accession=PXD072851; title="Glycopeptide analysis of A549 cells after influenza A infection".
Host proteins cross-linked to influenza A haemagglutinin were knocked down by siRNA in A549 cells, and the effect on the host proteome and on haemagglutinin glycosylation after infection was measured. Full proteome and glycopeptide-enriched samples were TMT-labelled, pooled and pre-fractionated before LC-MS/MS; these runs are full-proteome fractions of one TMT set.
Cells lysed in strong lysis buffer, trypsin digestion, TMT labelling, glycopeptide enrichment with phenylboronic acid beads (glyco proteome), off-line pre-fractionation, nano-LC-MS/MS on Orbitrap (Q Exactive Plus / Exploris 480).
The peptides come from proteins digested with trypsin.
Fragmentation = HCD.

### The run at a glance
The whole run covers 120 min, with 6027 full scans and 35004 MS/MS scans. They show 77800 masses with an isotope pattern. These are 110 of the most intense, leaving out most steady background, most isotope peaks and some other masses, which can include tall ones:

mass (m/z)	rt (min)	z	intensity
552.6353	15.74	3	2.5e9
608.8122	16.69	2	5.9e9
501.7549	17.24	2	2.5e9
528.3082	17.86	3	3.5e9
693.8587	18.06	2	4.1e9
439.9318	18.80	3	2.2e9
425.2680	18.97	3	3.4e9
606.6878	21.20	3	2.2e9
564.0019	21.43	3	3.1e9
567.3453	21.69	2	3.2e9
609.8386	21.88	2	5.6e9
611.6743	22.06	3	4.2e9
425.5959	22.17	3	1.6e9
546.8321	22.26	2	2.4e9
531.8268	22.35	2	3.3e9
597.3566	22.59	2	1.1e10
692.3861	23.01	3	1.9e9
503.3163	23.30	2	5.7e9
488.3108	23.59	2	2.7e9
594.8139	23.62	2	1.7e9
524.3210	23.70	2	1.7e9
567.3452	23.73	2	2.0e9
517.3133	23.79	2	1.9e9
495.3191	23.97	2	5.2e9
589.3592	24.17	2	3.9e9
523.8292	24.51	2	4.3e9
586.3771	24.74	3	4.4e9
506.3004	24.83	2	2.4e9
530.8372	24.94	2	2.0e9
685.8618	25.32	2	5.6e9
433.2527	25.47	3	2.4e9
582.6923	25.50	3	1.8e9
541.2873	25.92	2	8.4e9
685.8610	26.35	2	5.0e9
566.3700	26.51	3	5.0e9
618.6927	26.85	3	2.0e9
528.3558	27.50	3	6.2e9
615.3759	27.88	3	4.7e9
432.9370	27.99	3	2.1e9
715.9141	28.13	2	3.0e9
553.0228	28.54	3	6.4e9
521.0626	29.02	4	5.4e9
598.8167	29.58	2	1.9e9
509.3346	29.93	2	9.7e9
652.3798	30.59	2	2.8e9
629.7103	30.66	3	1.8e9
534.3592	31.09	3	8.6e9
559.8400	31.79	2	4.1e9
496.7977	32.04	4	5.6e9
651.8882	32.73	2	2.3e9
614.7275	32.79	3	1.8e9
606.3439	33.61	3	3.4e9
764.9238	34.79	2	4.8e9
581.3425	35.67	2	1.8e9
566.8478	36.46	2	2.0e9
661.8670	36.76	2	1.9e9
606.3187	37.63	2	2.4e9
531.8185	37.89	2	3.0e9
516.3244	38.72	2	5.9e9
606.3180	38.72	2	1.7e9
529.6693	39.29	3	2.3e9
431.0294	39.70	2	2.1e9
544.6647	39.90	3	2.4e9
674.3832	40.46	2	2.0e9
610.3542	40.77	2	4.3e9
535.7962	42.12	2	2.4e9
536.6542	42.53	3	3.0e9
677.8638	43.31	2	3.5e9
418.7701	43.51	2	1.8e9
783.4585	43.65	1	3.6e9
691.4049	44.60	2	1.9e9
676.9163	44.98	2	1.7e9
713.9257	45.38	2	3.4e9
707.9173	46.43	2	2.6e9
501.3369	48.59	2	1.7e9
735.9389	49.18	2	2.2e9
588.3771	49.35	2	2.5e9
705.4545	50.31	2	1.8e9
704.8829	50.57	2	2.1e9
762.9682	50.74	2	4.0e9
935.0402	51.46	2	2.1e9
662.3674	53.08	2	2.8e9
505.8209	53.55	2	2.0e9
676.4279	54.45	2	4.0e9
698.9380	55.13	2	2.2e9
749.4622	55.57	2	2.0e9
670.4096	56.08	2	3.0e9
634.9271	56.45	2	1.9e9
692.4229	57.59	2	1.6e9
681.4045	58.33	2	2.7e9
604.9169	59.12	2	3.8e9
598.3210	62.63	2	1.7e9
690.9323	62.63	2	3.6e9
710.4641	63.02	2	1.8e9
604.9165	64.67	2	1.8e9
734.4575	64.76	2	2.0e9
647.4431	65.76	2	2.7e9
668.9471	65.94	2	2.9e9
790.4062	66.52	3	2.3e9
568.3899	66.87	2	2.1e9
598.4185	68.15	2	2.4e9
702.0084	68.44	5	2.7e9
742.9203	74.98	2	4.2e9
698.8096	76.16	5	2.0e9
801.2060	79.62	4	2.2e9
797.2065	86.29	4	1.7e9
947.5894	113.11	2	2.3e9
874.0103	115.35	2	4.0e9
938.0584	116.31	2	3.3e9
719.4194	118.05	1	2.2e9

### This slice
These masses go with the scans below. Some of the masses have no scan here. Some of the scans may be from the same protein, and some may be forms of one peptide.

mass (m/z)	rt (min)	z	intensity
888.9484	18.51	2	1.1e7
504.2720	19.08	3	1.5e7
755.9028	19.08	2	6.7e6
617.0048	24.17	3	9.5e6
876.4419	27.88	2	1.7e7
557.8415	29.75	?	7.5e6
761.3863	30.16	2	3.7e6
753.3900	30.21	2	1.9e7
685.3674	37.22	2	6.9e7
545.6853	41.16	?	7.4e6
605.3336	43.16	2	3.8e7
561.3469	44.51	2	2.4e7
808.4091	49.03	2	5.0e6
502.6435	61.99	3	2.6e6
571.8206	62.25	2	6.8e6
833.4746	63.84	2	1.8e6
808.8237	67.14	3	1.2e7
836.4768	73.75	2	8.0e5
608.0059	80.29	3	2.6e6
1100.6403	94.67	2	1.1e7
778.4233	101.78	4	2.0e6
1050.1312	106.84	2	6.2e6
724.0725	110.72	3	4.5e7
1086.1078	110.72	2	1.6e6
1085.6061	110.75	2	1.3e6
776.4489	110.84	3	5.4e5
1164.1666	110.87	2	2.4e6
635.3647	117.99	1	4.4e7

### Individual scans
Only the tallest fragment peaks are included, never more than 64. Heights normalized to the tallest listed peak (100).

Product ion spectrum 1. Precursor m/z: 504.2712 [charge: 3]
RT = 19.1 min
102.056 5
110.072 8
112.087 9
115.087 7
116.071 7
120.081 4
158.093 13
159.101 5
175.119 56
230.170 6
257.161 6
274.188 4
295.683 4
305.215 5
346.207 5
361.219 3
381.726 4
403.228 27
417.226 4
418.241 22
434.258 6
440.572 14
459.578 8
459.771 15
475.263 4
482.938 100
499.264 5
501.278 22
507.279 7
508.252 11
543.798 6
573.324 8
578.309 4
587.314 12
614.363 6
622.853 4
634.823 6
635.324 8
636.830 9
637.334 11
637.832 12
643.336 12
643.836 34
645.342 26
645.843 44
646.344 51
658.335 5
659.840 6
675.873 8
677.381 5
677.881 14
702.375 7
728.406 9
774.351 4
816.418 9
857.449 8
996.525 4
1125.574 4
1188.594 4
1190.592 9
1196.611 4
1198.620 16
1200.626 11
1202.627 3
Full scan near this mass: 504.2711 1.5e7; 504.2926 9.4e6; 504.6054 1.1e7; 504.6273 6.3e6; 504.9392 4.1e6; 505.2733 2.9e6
Best candidate: [TMTpro]-ERENLM[Oxidation]GSVR
How sure: very strong
Fragment matches:
102.056  E immonium
112.087  R-NH3 immonium
158.093  y1-NH3
175.119  y1
257.161  y2-NH3
274.188  y2
295.683  b2++
305.215  whole tag
361.219  y3
417.226  b4++
418.241  y4
434.258  b1
482.938  p-CH4SO+++
501.278  y5-CH4SO
614.363  y6-CH4SO
659.840  b9-H2O++
702.375  b3-NH3
728.406  y7-CH4SO
816.418  b4-NH3
857.449  y8-CH4SO

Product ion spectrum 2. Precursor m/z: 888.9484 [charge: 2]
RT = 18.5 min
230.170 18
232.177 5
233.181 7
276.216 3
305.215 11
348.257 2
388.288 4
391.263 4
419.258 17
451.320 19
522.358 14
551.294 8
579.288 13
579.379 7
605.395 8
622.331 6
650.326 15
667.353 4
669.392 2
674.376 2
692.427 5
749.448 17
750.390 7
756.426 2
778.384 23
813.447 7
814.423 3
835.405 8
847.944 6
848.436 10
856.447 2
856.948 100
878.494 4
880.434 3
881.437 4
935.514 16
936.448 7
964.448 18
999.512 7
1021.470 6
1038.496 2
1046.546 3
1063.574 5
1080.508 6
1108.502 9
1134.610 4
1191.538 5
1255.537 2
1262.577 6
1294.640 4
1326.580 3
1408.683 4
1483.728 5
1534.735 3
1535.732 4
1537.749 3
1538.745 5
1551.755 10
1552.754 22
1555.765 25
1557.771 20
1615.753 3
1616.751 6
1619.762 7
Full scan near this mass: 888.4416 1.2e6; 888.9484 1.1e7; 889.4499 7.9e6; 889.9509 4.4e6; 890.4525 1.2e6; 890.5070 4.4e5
Best candidate: [TMTpro]-NC[Carbamidomethyl]AQGEGSM[Oxidation]AK[TMTpro]
How sure: very strong
Fragment matches:
305.215  whole tag
391.263  a1
419.258  b1
451.320  y1
522.358  y2
551.294  a2
579.288  b2
605.395  y3-CH4SO
622.331  a3
650.326  b3
669.392  y3
692.427  y4-CH4SO
749.448  y5-CH4SO
750.390  a4
756.426  y4
778.384  b4
813.447  y5
835.405  b5
856.948  p-CH4SO++
878.494  y6-CH4SO
880.434  p-NH3++
935.514  y7-CH4SO
936.448  a6
964.448  b6
999.512  y7
1021.470  b7
1063.574  y8-CH4SO
1080.508  a8
1108.502  b8
1134.610  y9-CH4SO
1191.538  b9-CH4SO
1255.537  b9
1262.577  b10-CH4SO
1294.640  y10-CH4SO
1326.580  b10

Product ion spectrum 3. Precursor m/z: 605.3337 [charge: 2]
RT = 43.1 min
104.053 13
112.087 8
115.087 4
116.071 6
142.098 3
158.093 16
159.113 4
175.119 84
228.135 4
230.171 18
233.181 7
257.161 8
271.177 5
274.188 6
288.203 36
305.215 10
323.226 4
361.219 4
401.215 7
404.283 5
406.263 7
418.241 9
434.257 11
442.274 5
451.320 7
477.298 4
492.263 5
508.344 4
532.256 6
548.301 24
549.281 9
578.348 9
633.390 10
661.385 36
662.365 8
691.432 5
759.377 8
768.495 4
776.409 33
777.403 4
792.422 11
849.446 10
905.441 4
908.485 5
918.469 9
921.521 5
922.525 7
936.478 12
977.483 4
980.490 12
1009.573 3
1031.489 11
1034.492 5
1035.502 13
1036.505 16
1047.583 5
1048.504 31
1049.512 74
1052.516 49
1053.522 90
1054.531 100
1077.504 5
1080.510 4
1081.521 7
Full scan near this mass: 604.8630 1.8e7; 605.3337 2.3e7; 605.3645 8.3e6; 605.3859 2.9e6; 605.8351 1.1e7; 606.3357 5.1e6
Against scan 1, the neutral mass is about 301.14 Da lighter. Shared peaks include scan 1's b1, y1, y2, y3 and y4.
Best candidate: [TMTpro]-ENLMGSVR
How sure: very strong
Fragment matches:
104.053  M immonium
112.087  R-NH3 immonium
158.093  y1-NH3
175.119  y1
257.161  y2-NH3
274.188  y2
305.215  whole tag
361.219  y3
401.215  y4-NH3
406.263  a1
418.241  y4
434.257  b1
532.256  y5-NH3
548.301  b2
549.281  y5
633.390  a3
661.385  b3
662.365  y6
759.377  y7-NH3
776.409  y7
792.422  b4
849.446  b5
908.485  a6
918.469  b6-H2O
936.478  b6

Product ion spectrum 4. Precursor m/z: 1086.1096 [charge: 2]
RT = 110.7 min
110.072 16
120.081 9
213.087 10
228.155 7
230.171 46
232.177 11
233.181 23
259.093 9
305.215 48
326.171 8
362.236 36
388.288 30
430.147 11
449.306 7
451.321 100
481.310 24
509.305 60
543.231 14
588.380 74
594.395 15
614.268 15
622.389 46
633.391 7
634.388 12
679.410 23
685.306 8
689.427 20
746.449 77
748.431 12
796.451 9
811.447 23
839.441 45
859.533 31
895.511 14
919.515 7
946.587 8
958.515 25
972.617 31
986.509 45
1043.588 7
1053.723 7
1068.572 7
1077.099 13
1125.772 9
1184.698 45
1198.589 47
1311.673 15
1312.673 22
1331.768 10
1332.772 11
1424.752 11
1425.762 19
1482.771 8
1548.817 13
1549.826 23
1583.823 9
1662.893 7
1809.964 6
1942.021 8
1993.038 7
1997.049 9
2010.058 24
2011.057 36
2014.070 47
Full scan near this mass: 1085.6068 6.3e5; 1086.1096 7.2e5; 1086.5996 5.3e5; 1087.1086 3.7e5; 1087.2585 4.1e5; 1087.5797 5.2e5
Best candidate: [TMTpro]-GFLGC[Carbamidomethyl]FPDIIGTHK[TMTpro] isolated at M+1
How sure: very strong
Fragment matches:
110.072  H immonium
120.081  F immonium
213.087  int(PD)
305.215  whole tag
326.171  int(PDI)
362.236  b1
451.321  y1
481.310  a2
509.305  b2
588.380  y2
594.395  a3
622.389  b3
679.410  b4
689.427  y3
746.449  y4
811.447  a5
839.441  b5
859.533  y5
958.515  a6
972.617  y6
986.509  b6
1077.099  p-NH3++
1184.698  y8
1198.589  b8
1311.673  b9
1312.673  b9 iso1
1331.768  y9
1332.772  y9 iso1
1424.752  b10
1425.762  b10 iso1
1548.817  y11
1549.826  y11 iso1

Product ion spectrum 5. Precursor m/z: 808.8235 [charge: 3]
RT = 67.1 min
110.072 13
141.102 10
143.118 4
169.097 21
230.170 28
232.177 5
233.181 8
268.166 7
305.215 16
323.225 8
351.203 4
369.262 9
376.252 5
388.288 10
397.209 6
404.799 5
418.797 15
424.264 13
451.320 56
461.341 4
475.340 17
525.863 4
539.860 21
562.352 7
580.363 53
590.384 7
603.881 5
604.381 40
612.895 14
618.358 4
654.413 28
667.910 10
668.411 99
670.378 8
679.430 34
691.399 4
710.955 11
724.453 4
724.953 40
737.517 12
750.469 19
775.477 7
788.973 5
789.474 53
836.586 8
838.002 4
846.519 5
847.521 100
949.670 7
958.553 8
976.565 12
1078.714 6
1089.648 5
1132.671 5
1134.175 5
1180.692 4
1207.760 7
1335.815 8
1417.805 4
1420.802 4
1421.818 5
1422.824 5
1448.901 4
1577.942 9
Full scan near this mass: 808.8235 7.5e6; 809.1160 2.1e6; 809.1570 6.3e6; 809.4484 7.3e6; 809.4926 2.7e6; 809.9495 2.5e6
Best candidate: [TMTpro]-K[TMTpro]VIEEQLEPAVEK[TMTpro]
How sure: very strong
Fragment matches:
141.102  int(PA-CO)
169.097  int(PA)
268.166  int(PAV)
305.215  whole tag
369.262  b1++
397.209  int(EPAV)
418.797  b2++
424.264  y5++
451.320  y1
475.340  b3++
539.860  b4++
562.352  y2-H2O
580.363  y2
604.381  b5++
668.411  b6++
679.430  y3
724.953  b7++
737.517  b1
750.469  y4
789.474  b8++
836.586  b2
838.002  b9++
847.521  y5
949.670  b3
958.553  y6-H2O
976.565  y6
1078.714  b4
1089.648  y7
1207.760  b5
1335.815  b6
1448.901  b7
1577.942  b8

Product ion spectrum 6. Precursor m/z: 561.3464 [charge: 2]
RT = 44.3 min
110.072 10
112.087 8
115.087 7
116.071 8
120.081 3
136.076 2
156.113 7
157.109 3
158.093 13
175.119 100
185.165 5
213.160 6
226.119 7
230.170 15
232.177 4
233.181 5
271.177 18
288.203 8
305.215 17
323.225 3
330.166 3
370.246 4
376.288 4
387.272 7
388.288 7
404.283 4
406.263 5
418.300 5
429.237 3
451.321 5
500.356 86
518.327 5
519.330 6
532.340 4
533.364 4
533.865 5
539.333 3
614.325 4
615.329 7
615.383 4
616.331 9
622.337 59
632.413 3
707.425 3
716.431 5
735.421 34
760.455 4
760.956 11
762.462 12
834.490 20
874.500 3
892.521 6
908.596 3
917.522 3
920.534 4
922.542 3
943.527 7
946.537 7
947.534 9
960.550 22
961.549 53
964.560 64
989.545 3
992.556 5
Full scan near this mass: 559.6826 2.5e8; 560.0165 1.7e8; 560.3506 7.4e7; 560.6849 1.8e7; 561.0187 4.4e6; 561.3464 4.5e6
Best candidate: [TMTpro]-TTDIVIR
How sure: very strong
Fragment matches:
112.087  R-NH3 immonium
157.109  y1-H2O
158.093  y1-NH3
175.119  y1
185.165  int(IV-CO)
213.160  int(IV)
271.177  y2-NH3
288.203  y2
305.215  whole tag
330.166  int(TDI)
370.246  y3-NH3
387.272  y3
406.263  b1
429.237  int(TDIV)
500.356  y4
615.383  y5
622.337  b3
707.425  a4
716.431  y6
735.421  b4
834.490  b5

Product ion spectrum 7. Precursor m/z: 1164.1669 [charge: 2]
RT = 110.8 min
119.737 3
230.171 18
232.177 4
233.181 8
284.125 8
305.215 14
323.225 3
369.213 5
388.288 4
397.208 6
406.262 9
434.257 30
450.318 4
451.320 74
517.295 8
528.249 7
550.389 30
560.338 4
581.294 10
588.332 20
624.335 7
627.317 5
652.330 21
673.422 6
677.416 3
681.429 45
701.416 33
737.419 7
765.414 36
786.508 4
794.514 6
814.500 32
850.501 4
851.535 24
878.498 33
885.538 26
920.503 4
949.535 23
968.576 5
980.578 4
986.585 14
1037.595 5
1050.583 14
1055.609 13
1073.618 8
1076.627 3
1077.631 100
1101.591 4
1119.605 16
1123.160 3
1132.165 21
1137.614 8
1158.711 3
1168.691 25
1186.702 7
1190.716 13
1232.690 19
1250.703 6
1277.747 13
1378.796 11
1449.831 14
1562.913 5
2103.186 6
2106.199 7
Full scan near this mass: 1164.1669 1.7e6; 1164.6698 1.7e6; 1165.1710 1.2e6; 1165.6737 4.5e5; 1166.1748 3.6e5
Best candidate: [TMTpro]-EM[Oxidation]ALLATSLPEGIMVK[TMTpro]
How sure: very strong
Fragment matches:
284.125  int(PEG)
305.215  whole tag
397.208  int(LPEG)
406.262  a1
434.257  b1
451.320  y1
517.295  b2-CH4SO
528.249  int(PEGIM)
550.389  y2
581.294  b2
588.332  b3-CH4SO
624.335  a3
627.317  int(PEGIMV)
652.330  b3
681.429  y3
701.416  b4-CH4SO
737.419  a4
765.414  b4
794.514  y4
814.500  b5-CH4SO
850.501  a5
851.535  y5
878.498  b5
885.538  b6-CH4SO
949.535  b6
980.578  y6
986.585  b7-CH4SO
1050.583  b7
1073.618  b8-CH4SO
1077.631  y7
1119.605  b8-H2O
1132.165  p-CH4SO++
1137.614  b8
1186.702  b9-CH4SO
1190.716  y8
1232.690  b9-H2O
1250.703  b9
1277.747  y9
1378.796  y10
1449.831  y11
1562.913  y12

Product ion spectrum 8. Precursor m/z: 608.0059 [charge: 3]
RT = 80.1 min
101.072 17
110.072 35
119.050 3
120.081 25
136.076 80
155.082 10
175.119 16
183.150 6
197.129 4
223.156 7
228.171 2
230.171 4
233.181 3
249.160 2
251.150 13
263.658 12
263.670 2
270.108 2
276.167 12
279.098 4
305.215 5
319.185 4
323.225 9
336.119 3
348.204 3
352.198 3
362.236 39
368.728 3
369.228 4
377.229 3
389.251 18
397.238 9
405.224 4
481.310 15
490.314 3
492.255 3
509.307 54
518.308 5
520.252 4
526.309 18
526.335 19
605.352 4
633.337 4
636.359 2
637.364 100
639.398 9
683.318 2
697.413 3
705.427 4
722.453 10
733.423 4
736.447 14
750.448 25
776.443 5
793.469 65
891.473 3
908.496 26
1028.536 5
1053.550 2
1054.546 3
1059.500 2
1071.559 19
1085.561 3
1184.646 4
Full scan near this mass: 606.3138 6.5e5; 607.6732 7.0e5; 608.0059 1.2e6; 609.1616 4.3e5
Best candidate: [TMTpro]-GFQIYDGPIHLTR isolated at M+1
How sure: very strong
Fragment matches:
101.072  Q immonium
110.072  H immonium
120.081  F immonium
136.076  Y immonium
155.082  int(GP)
175.119  y1
223.156  int(IH-CO)
251.150  int(IH)
263.658  y4++
270.108  int(DGP)
276.167  y2
279.098  int(YD)
305.215  whole tag
336.119  int(YDG)
348.204  int(PIH)
352.198  int(HLT)
362.236  b1
368.728  y6++
369.228  y6++ iso1
389.251  y3
397.238  y7++
405.224  int(GPIH)
481.310  a2
509.307  b2
526.309  y4
637.364  b3
639.398  y5
722.453  a4
733.423  b4-NH3
736.447  y6
750.448  b4
776.443  y7-NH3
793.469  y7
891.473  y8-NH3
908.496  y8
1028.536  b6
1053.550  y9-H2O
1054.546  y9-H2O iso1
1071.559  y9
1085.561  b7
1184.646  y10

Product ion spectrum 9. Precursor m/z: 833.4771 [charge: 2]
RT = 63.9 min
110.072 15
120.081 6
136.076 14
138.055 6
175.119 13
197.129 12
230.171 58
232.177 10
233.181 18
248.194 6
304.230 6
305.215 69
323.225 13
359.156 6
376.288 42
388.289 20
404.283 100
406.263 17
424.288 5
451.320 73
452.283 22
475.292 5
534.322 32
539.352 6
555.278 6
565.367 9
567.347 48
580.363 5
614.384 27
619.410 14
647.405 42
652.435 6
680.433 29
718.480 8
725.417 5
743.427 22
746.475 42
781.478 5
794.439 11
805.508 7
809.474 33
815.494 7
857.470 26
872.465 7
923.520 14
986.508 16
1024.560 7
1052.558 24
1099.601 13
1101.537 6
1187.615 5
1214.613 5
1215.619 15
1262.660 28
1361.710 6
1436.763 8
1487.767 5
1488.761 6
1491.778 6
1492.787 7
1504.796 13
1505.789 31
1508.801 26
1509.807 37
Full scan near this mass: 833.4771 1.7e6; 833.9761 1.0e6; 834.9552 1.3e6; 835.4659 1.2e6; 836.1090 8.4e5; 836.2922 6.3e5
Best candidate: [TMTpro]-VYLQ[Deamidated]NEYK[TMTpro]
How sure: strong
Fragment matches:
136.076  Y immonium
305.215  whole tag
376.288  a1
404.283  b1
451.320  y1
539.352  a2
567.347  b2
614.384  y2
652.435  a3
680.433  b3
725.417  y3-H2O
743.427  y3
781.478  a4
809.474  b4
857.470  y4
923.520  b5
986.508  y5
1024.560  a6
1052.558  b6
1099.601  y6
1215.619  b7
1262.660  y7

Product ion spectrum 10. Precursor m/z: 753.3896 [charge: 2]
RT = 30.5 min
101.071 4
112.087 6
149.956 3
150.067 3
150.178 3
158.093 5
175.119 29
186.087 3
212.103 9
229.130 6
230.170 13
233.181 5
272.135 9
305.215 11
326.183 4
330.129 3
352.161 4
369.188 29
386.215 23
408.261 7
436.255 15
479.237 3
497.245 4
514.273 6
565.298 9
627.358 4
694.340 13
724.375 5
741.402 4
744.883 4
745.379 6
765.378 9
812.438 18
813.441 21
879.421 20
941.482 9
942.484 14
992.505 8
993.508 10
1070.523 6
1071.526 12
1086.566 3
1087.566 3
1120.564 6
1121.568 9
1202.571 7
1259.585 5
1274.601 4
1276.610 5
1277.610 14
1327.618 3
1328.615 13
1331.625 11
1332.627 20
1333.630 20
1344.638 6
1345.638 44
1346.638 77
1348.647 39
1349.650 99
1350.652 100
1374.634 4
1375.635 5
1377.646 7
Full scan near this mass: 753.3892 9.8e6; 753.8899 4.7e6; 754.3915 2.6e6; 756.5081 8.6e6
Best candidate: [TMTpro]-MEEANIQPNR
How sure: very strong
Fragment matches:
101.071  Q immonium
112.087  R-NH3 immonium
158.093  y1-NH3
175.119  y1
272.135  y2-NH3
305.215  whole tag
330.129  int(EEA)
369.188  y3-NH3
386.215  y3
408.261  a1
436.255  b1
497.245  y4-NH3
514.273  y4
565.298  b2
627.358  y5
694.340  b3
724.375  y6-NH3
741.402  y6
744.883  p-NH3++
745.379  p-NH3++ iso1
765.378  b4
812.438  y7
879.421  b5
941.482  y8
992.505  b6
1070.523  y9
1120.564  b7

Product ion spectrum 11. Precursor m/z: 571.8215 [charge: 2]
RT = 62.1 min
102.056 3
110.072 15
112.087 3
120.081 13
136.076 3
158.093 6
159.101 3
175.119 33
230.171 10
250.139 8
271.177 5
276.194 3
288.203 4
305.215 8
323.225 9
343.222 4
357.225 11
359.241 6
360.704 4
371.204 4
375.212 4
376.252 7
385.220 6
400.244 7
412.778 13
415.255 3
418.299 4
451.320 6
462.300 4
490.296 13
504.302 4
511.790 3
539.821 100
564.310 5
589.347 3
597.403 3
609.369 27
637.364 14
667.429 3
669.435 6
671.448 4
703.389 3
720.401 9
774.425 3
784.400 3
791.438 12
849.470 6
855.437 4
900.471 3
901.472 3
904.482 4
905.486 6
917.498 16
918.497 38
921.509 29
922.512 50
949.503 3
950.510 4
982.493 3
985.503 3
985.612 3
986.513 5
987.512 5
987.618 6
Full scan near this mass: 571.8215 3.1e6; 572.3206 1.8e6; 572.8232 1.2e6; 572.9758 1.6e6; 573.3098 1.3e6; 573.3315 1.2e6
Best candidate: [TMTpro]-ANFM[Oxidation]AIR
How sure: very strong
Fragment matches:
112.087  R-NH3 immonium
120.081  F immonium
158.093  y1-NH3
175.119  y1
271.177  y2-NH3
288.203  y2
305.215  whole tag
359.241  y3
376.252  b1
462.300  a2
490.296  b2
539.821  p-CH4SO++
589.347  y5-CH4SO
609.369  a3
637.364  b3
703.389  y6-CH4SO
720.401  b4-CH4SO
784.400  b4
791.438  b5-CH4SO
855.437  b5
950.510  b6-H2O

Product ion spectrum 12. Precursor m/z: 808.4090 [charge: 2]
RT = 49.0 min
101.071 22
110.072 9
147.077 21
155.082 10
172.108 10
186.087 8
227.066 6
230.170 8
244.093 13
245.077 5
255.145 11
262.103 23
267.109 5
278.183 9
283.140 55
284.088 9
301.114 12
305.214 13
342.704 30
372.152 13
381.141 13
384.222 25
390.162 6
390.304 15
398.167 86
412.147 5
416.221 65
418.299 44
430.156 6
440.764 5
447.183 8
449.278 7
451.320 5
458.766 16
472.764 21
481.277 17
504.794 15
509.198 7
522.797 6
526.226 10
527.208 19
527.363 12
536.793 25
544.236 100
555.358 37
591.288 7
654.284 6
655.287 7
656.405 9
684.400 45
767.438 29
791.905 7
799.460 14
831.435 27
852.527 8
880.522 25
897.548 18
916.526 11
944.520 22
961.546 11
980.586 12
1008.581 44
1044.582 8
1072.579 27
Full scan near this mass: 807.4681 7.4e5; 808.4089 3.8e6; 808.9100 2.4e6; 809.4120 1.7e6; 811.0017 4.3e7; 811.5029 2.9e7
Best candidate: [TMTpro]-IHEM[Oxidation]LQPGQDQ
How sure: very strong
Fragment matches:
101.071  Q immonium
110.072  H immonium
147.077  y1
155.082  int(PG)
186.087  int(GQ)
244.093  y2-H2O
245.077  y2-NH3
262.103  y2
267.109  int(HE)
283.140  int(QPG)
301.114  int(GQD)
305.214  whole tag
372.152  y3-H2O
390.162  y3
390.304  a1
398.167  int(PGQD)
418.299  b1
430.156  y4-NH3
447.183  y4
472.764  b5++
526.226  y5-H2O
527.208  y5-NH3
527.363  a2
536.793  b6++
544.236  y5
555.358  b2
654.284  y6-H2O
656.405  a3
684.400  b3
767.438  b4-CH4SO
831.435  b4
880.522  b5-CH4SO
916.526  a5
944.520  b5
1008.581  b6-CH4SO
1044.582  a6
1072.579  b6

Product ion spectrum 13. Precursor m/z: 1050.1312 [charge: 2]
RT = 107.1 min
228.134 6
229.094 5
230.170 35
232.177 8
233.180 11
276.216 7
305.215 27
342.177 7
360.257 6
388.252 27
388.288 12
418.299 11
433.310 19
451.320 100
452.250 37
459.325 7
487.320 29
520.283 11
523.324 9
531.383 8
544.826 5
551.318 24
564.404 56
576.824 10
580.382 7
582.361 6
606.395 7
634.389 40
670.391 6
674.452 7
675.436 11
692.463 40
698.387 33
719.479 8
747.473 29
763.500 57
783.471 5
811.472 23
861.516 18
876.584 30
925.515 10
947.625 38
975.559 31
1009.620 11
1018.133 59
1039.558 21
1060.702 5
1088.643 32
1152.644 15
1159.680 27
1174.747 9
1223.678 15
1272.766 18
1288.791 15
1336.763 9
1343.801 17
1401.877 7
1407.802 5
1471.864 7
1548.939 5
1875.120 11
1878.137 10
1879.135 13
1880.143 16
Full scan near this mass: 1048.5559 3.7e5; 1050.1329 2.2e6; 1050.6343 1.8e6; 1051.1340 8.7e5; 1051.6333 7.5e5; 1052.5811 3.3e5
Best candidate: [TMTpro]-M[Oxidation]VFINNIALAQIK[TMTpro]
How sure: very strong
Fragment matches:
228.134  int(IN)
229.094  int(NN)
305.215  whole tag
342.177  int(INN)
433.310  y1-H2O
451.320  y1
452.250  b1
487.320  b2-CH4SO
523.324  a2
551.318  b2
564.404  y2
634.389  b3-CH4SO
670.391  a3
674.452  y3-H2O
675.436  y3-NH3
692.463  y3
698.387  b3
747.473  b4-CH4SO
763.500  y4
783.471  a4
811.472  b4
861.516  b5-CH4SO
876.584  y5
925.515  b5
947.625  y6
975.559  b6-CH4SO
1018.133  p-CH4SO++
1039.558  b6
1060.702  y7
1088.643  b7-CH4SO
1152.644  b7
1159.680  b8-CH4SO
1174.747  y8
1223.678  b8
1272.766  b9-CH4SO
1288.791  y9
1336.763  b9
1343.801  b10-CH4SO
1401.877  y10
1407.802  b10
1471.864  b11-CH4SO
1548.939  y11

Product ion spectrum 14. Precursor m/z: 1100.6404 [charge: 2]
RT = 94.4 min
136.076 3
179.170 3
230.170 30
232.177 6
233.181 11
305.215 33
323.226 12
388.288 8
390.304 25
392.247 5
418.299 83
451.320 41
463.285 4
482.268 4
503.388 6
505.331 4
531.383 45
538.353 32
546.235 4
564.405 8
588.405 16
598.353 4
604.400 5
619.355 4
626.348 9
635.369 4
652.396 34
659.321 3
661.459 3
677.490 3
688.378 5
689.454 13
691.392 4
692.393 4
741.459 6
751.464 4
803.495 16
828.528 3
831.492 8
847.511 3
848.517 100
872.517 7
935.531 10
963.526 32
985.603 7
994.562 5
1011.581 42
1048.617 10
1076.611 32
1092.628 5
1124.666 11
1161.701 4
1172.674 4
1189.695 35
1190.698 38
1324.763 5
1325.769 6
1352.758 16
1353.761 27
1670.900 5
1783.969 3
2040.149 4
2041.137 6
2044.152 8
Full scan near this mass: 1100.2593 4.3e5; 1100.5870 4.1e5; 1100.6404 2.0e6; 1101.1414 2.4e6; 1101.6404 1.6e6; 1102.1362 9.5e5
Best candidate: [TMTpro]-LIGTNC[Carbamidomethyl]IIYPVNSK[TMTpro]
How sure: very strong
Fragment matches:
136.076  Y immonium
305.215  whole tag
390.304  a1
418.299  b1
451.320  y1
503.388  a2
531.383  b2
538.353  y2
588.405  b3
635.369  y3-NH3
652.396  y3
661.459  a4
689.454  b4
751.464  y4
803.495  b5
831.492  y5-NH3
848.517  y5
935.531  a6
963.526  b6
994.562  y6-NH3
1011.581  y6
1048.617  a7
1076.611  b7
1124.666  y7
1161.701  a8
1172.674  b8-NH3
1189.695  b8
1190.698  b8 iso1
1324.763  a9
1325.769  a9 iso1
1352.758  b9

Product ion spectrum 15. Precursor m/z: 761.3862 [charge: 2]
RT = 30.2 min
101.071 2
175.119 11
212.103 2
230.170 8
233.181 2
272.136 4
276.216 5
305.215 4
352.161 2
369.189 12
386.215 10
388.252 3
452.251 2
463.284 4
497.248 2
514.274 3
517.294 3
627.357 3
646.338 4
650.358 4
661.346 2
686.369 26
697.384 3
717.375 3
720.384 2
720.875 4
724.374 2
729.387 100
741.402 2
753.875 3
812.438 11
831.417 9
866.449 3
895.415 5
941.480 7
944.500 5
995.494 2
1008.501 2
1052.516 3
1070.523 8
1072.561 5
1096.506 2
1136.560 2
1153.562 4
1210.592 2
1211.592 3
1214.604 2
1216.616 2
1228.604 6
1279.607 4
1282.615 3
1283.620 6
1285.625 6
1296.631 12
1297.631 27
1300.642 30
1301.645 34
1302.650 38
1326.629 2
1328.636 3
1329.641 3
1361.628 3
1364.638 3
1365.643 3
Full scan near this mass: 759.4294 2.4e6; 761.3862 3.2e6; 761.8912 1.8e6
Relative to scan 10, the neutral mass is about 15.99 Da heavier. Recurring here: that scan's y1, y3, y4, y5, y6, y7, y8 and y9. Shifted by that mass: that scan's b1 to 452.251, b5 to 895.415, b6 to 1008.501, b7 to 1136.560.
Best candidate: [TMTpro]-M[Oxidation]EEANIQPNR
How sure: very strong
Fragment matches:
101.071  Q immonium
175.119  y1
272.136  y2-NH3
305.215  whole tag
369.189  y3-NH3
386.215  y3
452.251  b1
497.248  y4-NH3
514.274  y4
517.294  b2-CH4SO
627.357  y5
646.338  b3-CH4SO
717.375  b4-CH4SO
724.374  y6-NH3
729.387  p-CH4SO++
741.402  y6
812.438  y7
831.417  b5-CH4SO
895.415  b5
941.480  y8
944.500  b6-CH4SO
1008.501  b6
1052.516  y9-H2O
1070.523  y9
1072.561  b7-CH4SO
1136.560  b7
1329.641  b9-H2O

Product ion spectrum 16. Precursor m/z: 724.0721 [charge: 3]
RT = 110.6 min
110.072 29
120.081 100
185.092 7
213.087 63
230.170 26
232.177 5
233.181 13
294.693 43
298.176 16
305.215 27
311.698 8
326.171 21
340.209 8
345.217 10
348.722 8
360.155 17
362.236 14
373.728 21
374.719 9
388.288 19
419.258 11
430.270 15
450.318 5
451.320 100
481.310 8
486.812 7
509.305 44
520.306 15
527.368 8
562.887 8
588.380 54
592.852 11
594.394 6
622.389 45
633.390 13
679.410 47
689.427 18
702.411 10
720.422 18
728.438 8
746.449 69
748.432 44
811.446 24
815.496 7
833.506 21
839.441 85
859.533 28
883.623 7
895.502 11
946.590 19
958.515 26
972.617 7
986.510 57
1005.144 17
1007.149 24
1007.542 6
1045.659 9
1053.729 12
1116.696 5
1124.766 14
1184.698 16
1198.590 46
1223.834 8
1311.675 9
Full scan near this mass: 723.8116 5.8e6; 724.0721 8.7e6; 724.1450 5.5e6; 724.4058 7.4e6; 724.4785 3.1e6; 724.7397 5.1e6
Best candidate: [TMTpro]-GFLGC[Carbamidomethyl]FPDIIGTHK[TMTpro]
How sure: very strong
Fragment matches:
110.072  H immonium
120.081  F immonium
185.092  int(PD-CO)
213.087  int(PD)
294.693  y2++
305.215  whole tag
326.171  int(PDI)
345.217  y3++
360.155  int(FPD)
362.236  b1
373.728  y4++
430.270  y5++
451.320  y1
481.310  a2
486.812  y6++
509.305  b2
588.380  y2
592.852  y8++
594.394  a3
622.389  b3
679.410  b4
689.427  y3
728.438  y4-H2O
746.449  y4
811.446  a5
839.441  b5
859.533  y5
958.515  a6
972.617  y6
986.510  b6
1184.698  y8
1198.590  b8
1311.675  b9
Probable second peptide in the scan: [TMTpro]-NTISLLVAGLK[TMTpro]K[TMTpro] (3+), giving b2 520.306, b3 633.390, b4 720.422, b5 833.506, y2 883.623, b6 946.590, b7 1045.659, y4 1053.729, b8 1116.696, y5 1124.766, y6 1223.834

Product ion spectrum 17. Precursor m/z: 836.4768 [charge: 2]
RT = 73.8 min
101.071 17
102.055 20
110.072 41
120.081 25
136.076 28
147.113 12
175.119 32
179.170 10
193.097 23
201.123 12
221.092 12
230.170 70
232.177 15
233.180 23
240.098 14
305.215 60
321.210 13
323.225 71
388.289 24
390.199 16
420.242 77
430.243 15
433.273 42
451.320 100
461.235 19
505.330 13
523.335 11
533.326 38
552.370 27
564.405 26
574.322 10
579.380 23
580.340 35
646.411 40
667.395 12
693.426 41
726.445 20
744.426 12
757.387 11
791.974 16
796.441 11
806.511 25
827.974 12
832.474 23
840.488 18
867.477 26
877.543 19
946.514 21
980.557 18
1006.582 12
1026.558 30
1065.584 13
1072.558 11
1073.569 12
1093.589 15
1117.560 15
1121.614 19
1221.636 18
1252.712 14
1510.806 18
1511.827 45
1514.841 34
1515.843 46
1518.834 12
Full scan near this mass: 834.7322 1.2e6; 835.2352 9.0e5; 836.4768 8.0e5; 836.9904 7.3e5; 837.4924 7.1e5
Best candidate: [TMTpro]-DLLGENFQK[TMTpro]
How sure: strong
Fragment matches:
101.071  Q immonium
102.055  E immonium
120.081  F immonium
305.215  whole tag
420.242  b1
451.320  y1
505.330  a2
533.326  b2
579.380  y2
646.411  b3
726.445  y3
827.974  p-NH3++
832.474  b5
840.488  y4
946.514  b6
1026.558  y6
1065.584  a7
1093.589  b7
1121.614  y7-H2O
1221.636  b8
1252.712  y8

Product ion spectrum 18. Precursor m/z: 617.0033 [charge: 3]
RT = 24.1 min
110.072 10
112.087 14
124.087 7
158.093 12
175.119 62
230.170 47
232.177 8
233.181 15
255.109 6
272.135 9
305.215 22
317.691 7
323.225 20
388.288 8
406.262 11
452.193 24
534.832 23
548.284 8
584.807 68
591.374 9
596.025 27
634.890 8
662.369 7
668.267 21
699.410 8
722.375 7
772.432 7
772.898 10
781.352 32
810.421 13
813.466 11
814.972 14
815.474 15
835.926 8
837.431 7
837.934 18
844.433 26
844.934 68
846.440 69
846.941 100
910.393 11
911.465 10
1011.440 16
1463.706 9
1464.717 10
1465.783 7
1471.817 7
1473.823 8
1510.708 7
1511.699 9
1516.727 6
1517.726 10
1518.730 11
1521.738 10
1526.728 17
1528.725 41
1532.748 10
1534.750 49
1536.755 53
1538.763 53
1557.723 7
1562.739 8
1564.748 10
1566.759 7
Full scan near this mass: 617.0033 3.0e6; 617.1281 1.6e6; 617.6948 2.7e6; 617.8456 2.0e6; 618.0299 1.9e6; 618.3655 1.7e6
Best candidate: no reliable match

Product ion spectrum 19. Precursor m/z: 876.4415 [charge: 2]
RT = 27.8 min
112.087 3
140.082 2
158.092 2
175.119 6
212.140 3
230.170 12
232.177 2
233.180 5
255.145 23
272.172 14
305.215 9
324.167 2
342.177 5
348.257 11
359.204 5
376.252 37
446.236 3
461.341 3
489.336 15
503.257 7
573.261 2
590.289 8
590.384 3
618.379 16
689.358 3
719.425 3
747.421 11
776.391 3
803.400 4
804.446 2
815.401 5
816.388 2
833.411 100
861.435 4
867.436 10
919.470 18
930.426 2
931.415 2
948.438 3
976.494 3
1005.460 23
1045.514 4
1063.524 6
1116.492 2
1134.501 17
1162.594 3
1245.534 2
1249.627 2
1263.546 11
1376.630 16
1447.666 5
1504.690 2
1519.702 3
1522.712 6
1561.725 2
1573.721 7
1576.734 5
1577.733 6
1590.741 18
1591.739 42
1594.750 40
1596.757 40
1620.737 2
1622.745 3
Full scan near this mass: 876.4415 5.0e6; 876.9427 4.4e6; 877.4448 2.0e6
Best candidate: [TMTpro]-ALEEGDGSVSGSSPR
How sure: very strong
Fragment matches:
112.087  R-NH3 immonium
158.092  y1-NH3
175.119  y1
255.145  y2-NH3
272.172  y2
305.215  whole tag
342.177  y3-NH3
348.257  a1
359.204  y3
376.252  b1
446.236  y4
461.341  a2
489.336  b2
503.257  y5
573.261  y6-NH3
590.289  y6
590.384  a3
618.379  b3
689.358  y7
719.425  a4
747.421  b4
776.391  y8
804.446  b5
815.401  y9-H2O
816.388  y9-NH3
833.411  y9
867.436  p-H2O++
919.470  b6
930.426  y10-H2O
931.415  y10-NH3
948.438  y10
976.494  b7
1005.460  y11
1045.514  b8-H2O
1063.524  b8
1116.492  y12-H2O
1134.501  y12
1162.594  b9
1245.534  y13-H2O
1249.627  b10
1263.546  y13
1376.630  y14

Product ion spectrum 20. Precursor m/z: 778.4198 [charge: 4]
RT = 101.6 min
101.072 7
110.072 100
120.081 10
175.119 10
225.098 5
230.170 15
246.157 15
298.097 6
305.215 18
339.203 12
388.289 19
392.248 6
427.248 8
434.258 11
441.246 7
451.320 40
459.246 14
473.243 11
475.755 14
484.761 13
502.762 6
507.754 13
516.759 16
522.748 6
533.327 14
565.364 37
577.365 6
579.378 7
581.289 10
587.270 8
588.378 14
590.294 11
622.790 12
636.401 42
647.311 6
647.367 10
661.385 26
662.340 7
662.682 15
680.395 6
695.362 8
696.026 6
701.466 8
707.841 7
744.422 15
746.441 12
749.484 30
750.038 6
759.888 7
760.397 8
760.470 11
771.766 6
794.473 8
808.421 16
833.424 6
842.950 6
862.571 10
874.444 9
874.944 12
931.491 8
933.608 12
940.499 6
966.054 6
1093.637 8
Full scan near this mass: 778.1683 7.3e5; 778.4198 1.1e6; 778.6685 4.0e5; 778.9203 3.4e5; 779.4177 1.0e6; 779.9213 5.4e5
Best candidate: [TMTpro]-EVQM[Oxidation]HSFPLQ[Deamidated]FTLHC[Carbamidomethyl]ALLANK[TMTpro] isolated at M+1
How sure: strong
Fragment matches:
101.072  Q immonium
110.072  H immonium
120.081  F immonium
225.098  int(HS)
298.097  int(HC[Carbamidomethyl])
305.215  whole tag
434.258  b1
451.320  y1
473.243  b5++
507.754  b6-H2O++
516.759  b6++
533.327  b2
565.364  y2
581.289  b7-H2O++
590.294  b7++
636.401  y3
661.385  b3
695.362  b9++
744.422  b4-CH4SO
749.484  y4
750.038  b16+++
759.888  b10++
808.421  b4
833.424  b11++
862.571  y5
874.944  b12-H2O++
933.608  y6
1093.637  y7

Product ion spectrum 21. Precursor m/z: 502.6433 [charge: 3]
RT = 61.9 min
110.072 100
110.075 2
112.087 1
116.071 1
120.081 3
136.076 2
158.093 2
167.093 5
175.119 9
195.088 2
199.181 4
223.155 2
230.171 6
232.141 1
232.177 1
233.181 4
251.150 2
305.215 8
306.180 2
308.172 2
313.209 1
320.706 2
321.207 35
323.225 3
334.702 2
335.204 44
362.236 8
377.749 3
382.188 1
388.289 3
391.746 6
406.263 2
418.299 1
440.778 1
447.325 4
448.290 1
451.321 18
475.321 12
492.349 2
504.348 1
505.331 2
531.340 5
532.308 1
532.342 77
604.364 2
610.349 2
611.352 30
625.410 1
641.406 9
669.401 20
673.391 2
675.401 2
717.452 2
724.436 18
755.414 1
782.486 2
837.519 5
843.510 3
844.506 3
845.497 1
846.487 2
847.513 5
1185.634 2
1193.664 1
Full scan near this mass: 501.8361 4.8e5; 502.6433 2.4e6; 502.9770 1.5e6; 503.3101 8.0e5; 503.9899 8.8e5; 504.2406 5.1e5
Best candidate: [TMTpro]-GIGHLLC[Carbamidomethyl]K[TMTpro]
How sure: very strong
Fragment matches:
110.072  H immonium
167.093  int(GH-CO)
195.088  int(GH)
223.155  int(HL-CO)
251.150  int(HL)
305.215  whole tag
306.180  y2++
308.172  int(IGH)
335.204  b4++
362.236  b1
391.746  b5++
447.325  a2
448.290  b6++
451.321  y1
475.321  b2
504.348  a3
532.342  b3
611.352  y2
641.406  a4
669.401  b4
724.436  y3
782.486  b5
837.519  y4

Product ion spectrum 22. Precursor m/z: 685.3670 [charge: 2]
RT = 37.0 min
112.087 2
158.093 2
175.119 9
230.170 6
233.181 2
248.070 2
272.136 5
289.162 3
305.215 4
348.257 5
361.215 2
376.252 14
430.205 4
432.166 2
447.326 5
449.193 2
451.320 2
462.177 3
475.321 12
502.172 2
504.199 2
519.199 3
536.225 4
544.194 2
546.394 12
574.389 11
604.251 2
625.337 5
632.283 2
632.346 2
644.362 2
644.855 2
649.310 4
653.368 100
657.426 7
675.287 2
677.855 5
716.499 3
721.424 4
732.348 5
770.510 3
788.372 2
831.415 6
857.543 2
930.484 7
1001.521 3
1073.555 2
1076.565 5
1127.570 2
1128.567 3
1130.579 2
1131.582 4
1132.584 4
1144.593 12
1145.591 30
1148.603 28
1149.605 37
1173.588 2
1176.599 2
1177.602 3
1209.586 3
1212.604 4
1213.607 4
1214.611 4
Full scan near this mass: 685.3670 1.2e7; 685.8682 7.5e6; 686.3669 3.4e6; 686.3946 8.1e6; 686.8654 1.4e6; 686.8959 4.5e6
Best candidate: [TMTpro]-AVVM[Oxidation]ISC[Carbamidomethyl]NR
How sure: very strong
Fragment matches:
112.087  R-NH3 immonium
158.093  y1-NH3
175.119  y1
272.136  y2-NH3
289.162  y2
305.215  whole tag
348.257  a1
376.252  b1
432.166  y3-NH3
447.326  a2
449.193  y3
475.321  b2
519.199  y4-NH3
536.225  y4
546.394  a3
574.389  b3
632.283  y5-NH3
649.310  y5
653.368  p-CH4SO++
657.426  b4-CH4SO
721.424  b4
732.348  y6-CH4SO
770.510  b5-CH4SO
831.415  y7-CH4SO
857.543  b6-CH4SO
930.484  y8-CH4SO
1177.602  b8-H2O

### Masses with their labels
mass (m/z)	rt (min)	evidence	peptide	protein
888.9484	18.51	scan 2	[TMTpro]-NC[Carbamidomethyl]AQGEGSM[Oxidation]AK[TMTpro]	UBE2O
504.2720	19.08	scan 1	[TMTpro]-ERENLM[Oxidation]GSVR	GOSR1
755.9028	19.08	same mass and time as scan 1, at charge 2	[TMTpro]-ERENLM[Oxidation]GSVR	GOSR1
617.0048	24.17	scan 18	unlabelled	-
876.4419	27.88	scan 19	[TMTpro]-ALEEGDGSVSGSSPR	FNBP4
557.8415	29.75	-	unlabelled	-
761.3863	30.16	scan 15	[TMTpro]-M[Oxidation]EEANIQPNR	LRPPRC
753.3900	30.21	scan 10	[TMTpro]-MEEANIQPNR	LRPPRC
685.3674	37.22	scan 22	[TMTpro]-AVVM[Oxidation]ISC[Carbamidomethyl]NR	M6PR
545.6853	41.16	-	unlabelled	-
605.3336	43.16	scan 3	[TMTpro]-ENLMGSVR	GOSR1
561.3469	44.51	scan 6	[TMTpro]-TTDIVIR	UBE2O
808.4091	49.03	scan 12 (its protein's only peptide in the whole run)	[TMTpro]-IHEM[Oxidation]LQPGQDQ	APOL2 (rests on one peptide)
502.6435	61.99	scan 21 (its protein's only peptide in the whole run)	[TMTpro]-GIGHLLC[Carbamidomethyl]K[TMTpro]	DGLUCY (rests on one peptide)
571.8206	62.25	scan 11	[TMTpro]-ANFM[Oxidation]AIR	GOSR1
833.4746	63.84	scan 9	[TMTpro]-VYLQ[Deamidated]NEYK[TMTpro]	LRPPRC
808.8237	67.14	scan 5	[TMTpro]-K[TMTpro]VIEEQLEPAVEK[TMTpro]	LRPPRC
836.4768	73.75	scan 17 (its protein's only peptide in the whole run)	[TMTpro]-DLLGENFQK[TMTpro]	ZNF598 (rests on one peptide)
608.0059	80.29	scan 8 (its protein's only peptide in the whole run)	[TMTpro]-GFQIYDGPIHLTR isolated at M+1	CEMIP2 (rests on one peptide)
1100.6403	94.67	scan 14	[TMTpro]-LIGTNC[Carbamidomethyl]IIYPVNSK[TMTpro]	UBE2O
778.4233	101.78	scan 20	[TMTpro]-EVQM[Oxidation]HSFPLQ[Deamidated]FTLHC[Carbamidomethyl]ALLANK[TMTpro] isolated at M+1	LRPPRC
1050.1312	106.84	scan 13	[TMTpro]-M[Oxidation]VFINNIALAQIK[TMTpro]	LRPPRC
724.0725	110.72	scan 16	[TMTpro]-GFLGC[Carbamidomethyl]FPDIIGTHK[TMTpro]	SNX9
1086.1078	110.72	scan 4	[TMTpro]-GFLGC[Carbamidomethyl]FPDIIGTHK[TMTpro] isolated at M+1	SNX9
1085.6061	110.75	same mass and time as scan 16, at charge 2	[TMTpro]-GFLGC[Carbamidomethyl]FPDIIGTHK[TMTpro]	SNX9
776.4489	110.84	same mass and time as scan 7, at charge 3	[TMTpro]-EM[Oxidation]ALLATSLPEGIMVK[TMTpro]	UBE2O
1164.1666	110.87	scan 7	[TMTpro]-EM[Oxidation]ALLATSLPEGIMVK[TMTpro]	UBE2O
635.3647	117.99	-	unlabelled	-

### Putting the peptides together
- Scans 1, 3 and 11: 3 peptides of Golgi SNAP receptor complex member 1 (GOSR1, O95249). These scans cover residues 127-143 of its 250 residues.
- Scans 2, 6, 7 and 14: 4 peptides of (E3-independent) E2 ubiquitin-conjugating enzyme (UBE2O, Q9C0C9). These scans cover residues 177-190, 374-384, 655-661 and 961-976 of its 1292 residues.
- Scans 5, 9, 10, 13, 15 and 20: 5 peptides of Leucine-rich PPR motif-containing protein, mitochondrial (LRPPRC, P42704). These scans cover residues 171-178, 188-197, 399-419, 1177-1189 and 1224-1236 of its 1394 residues.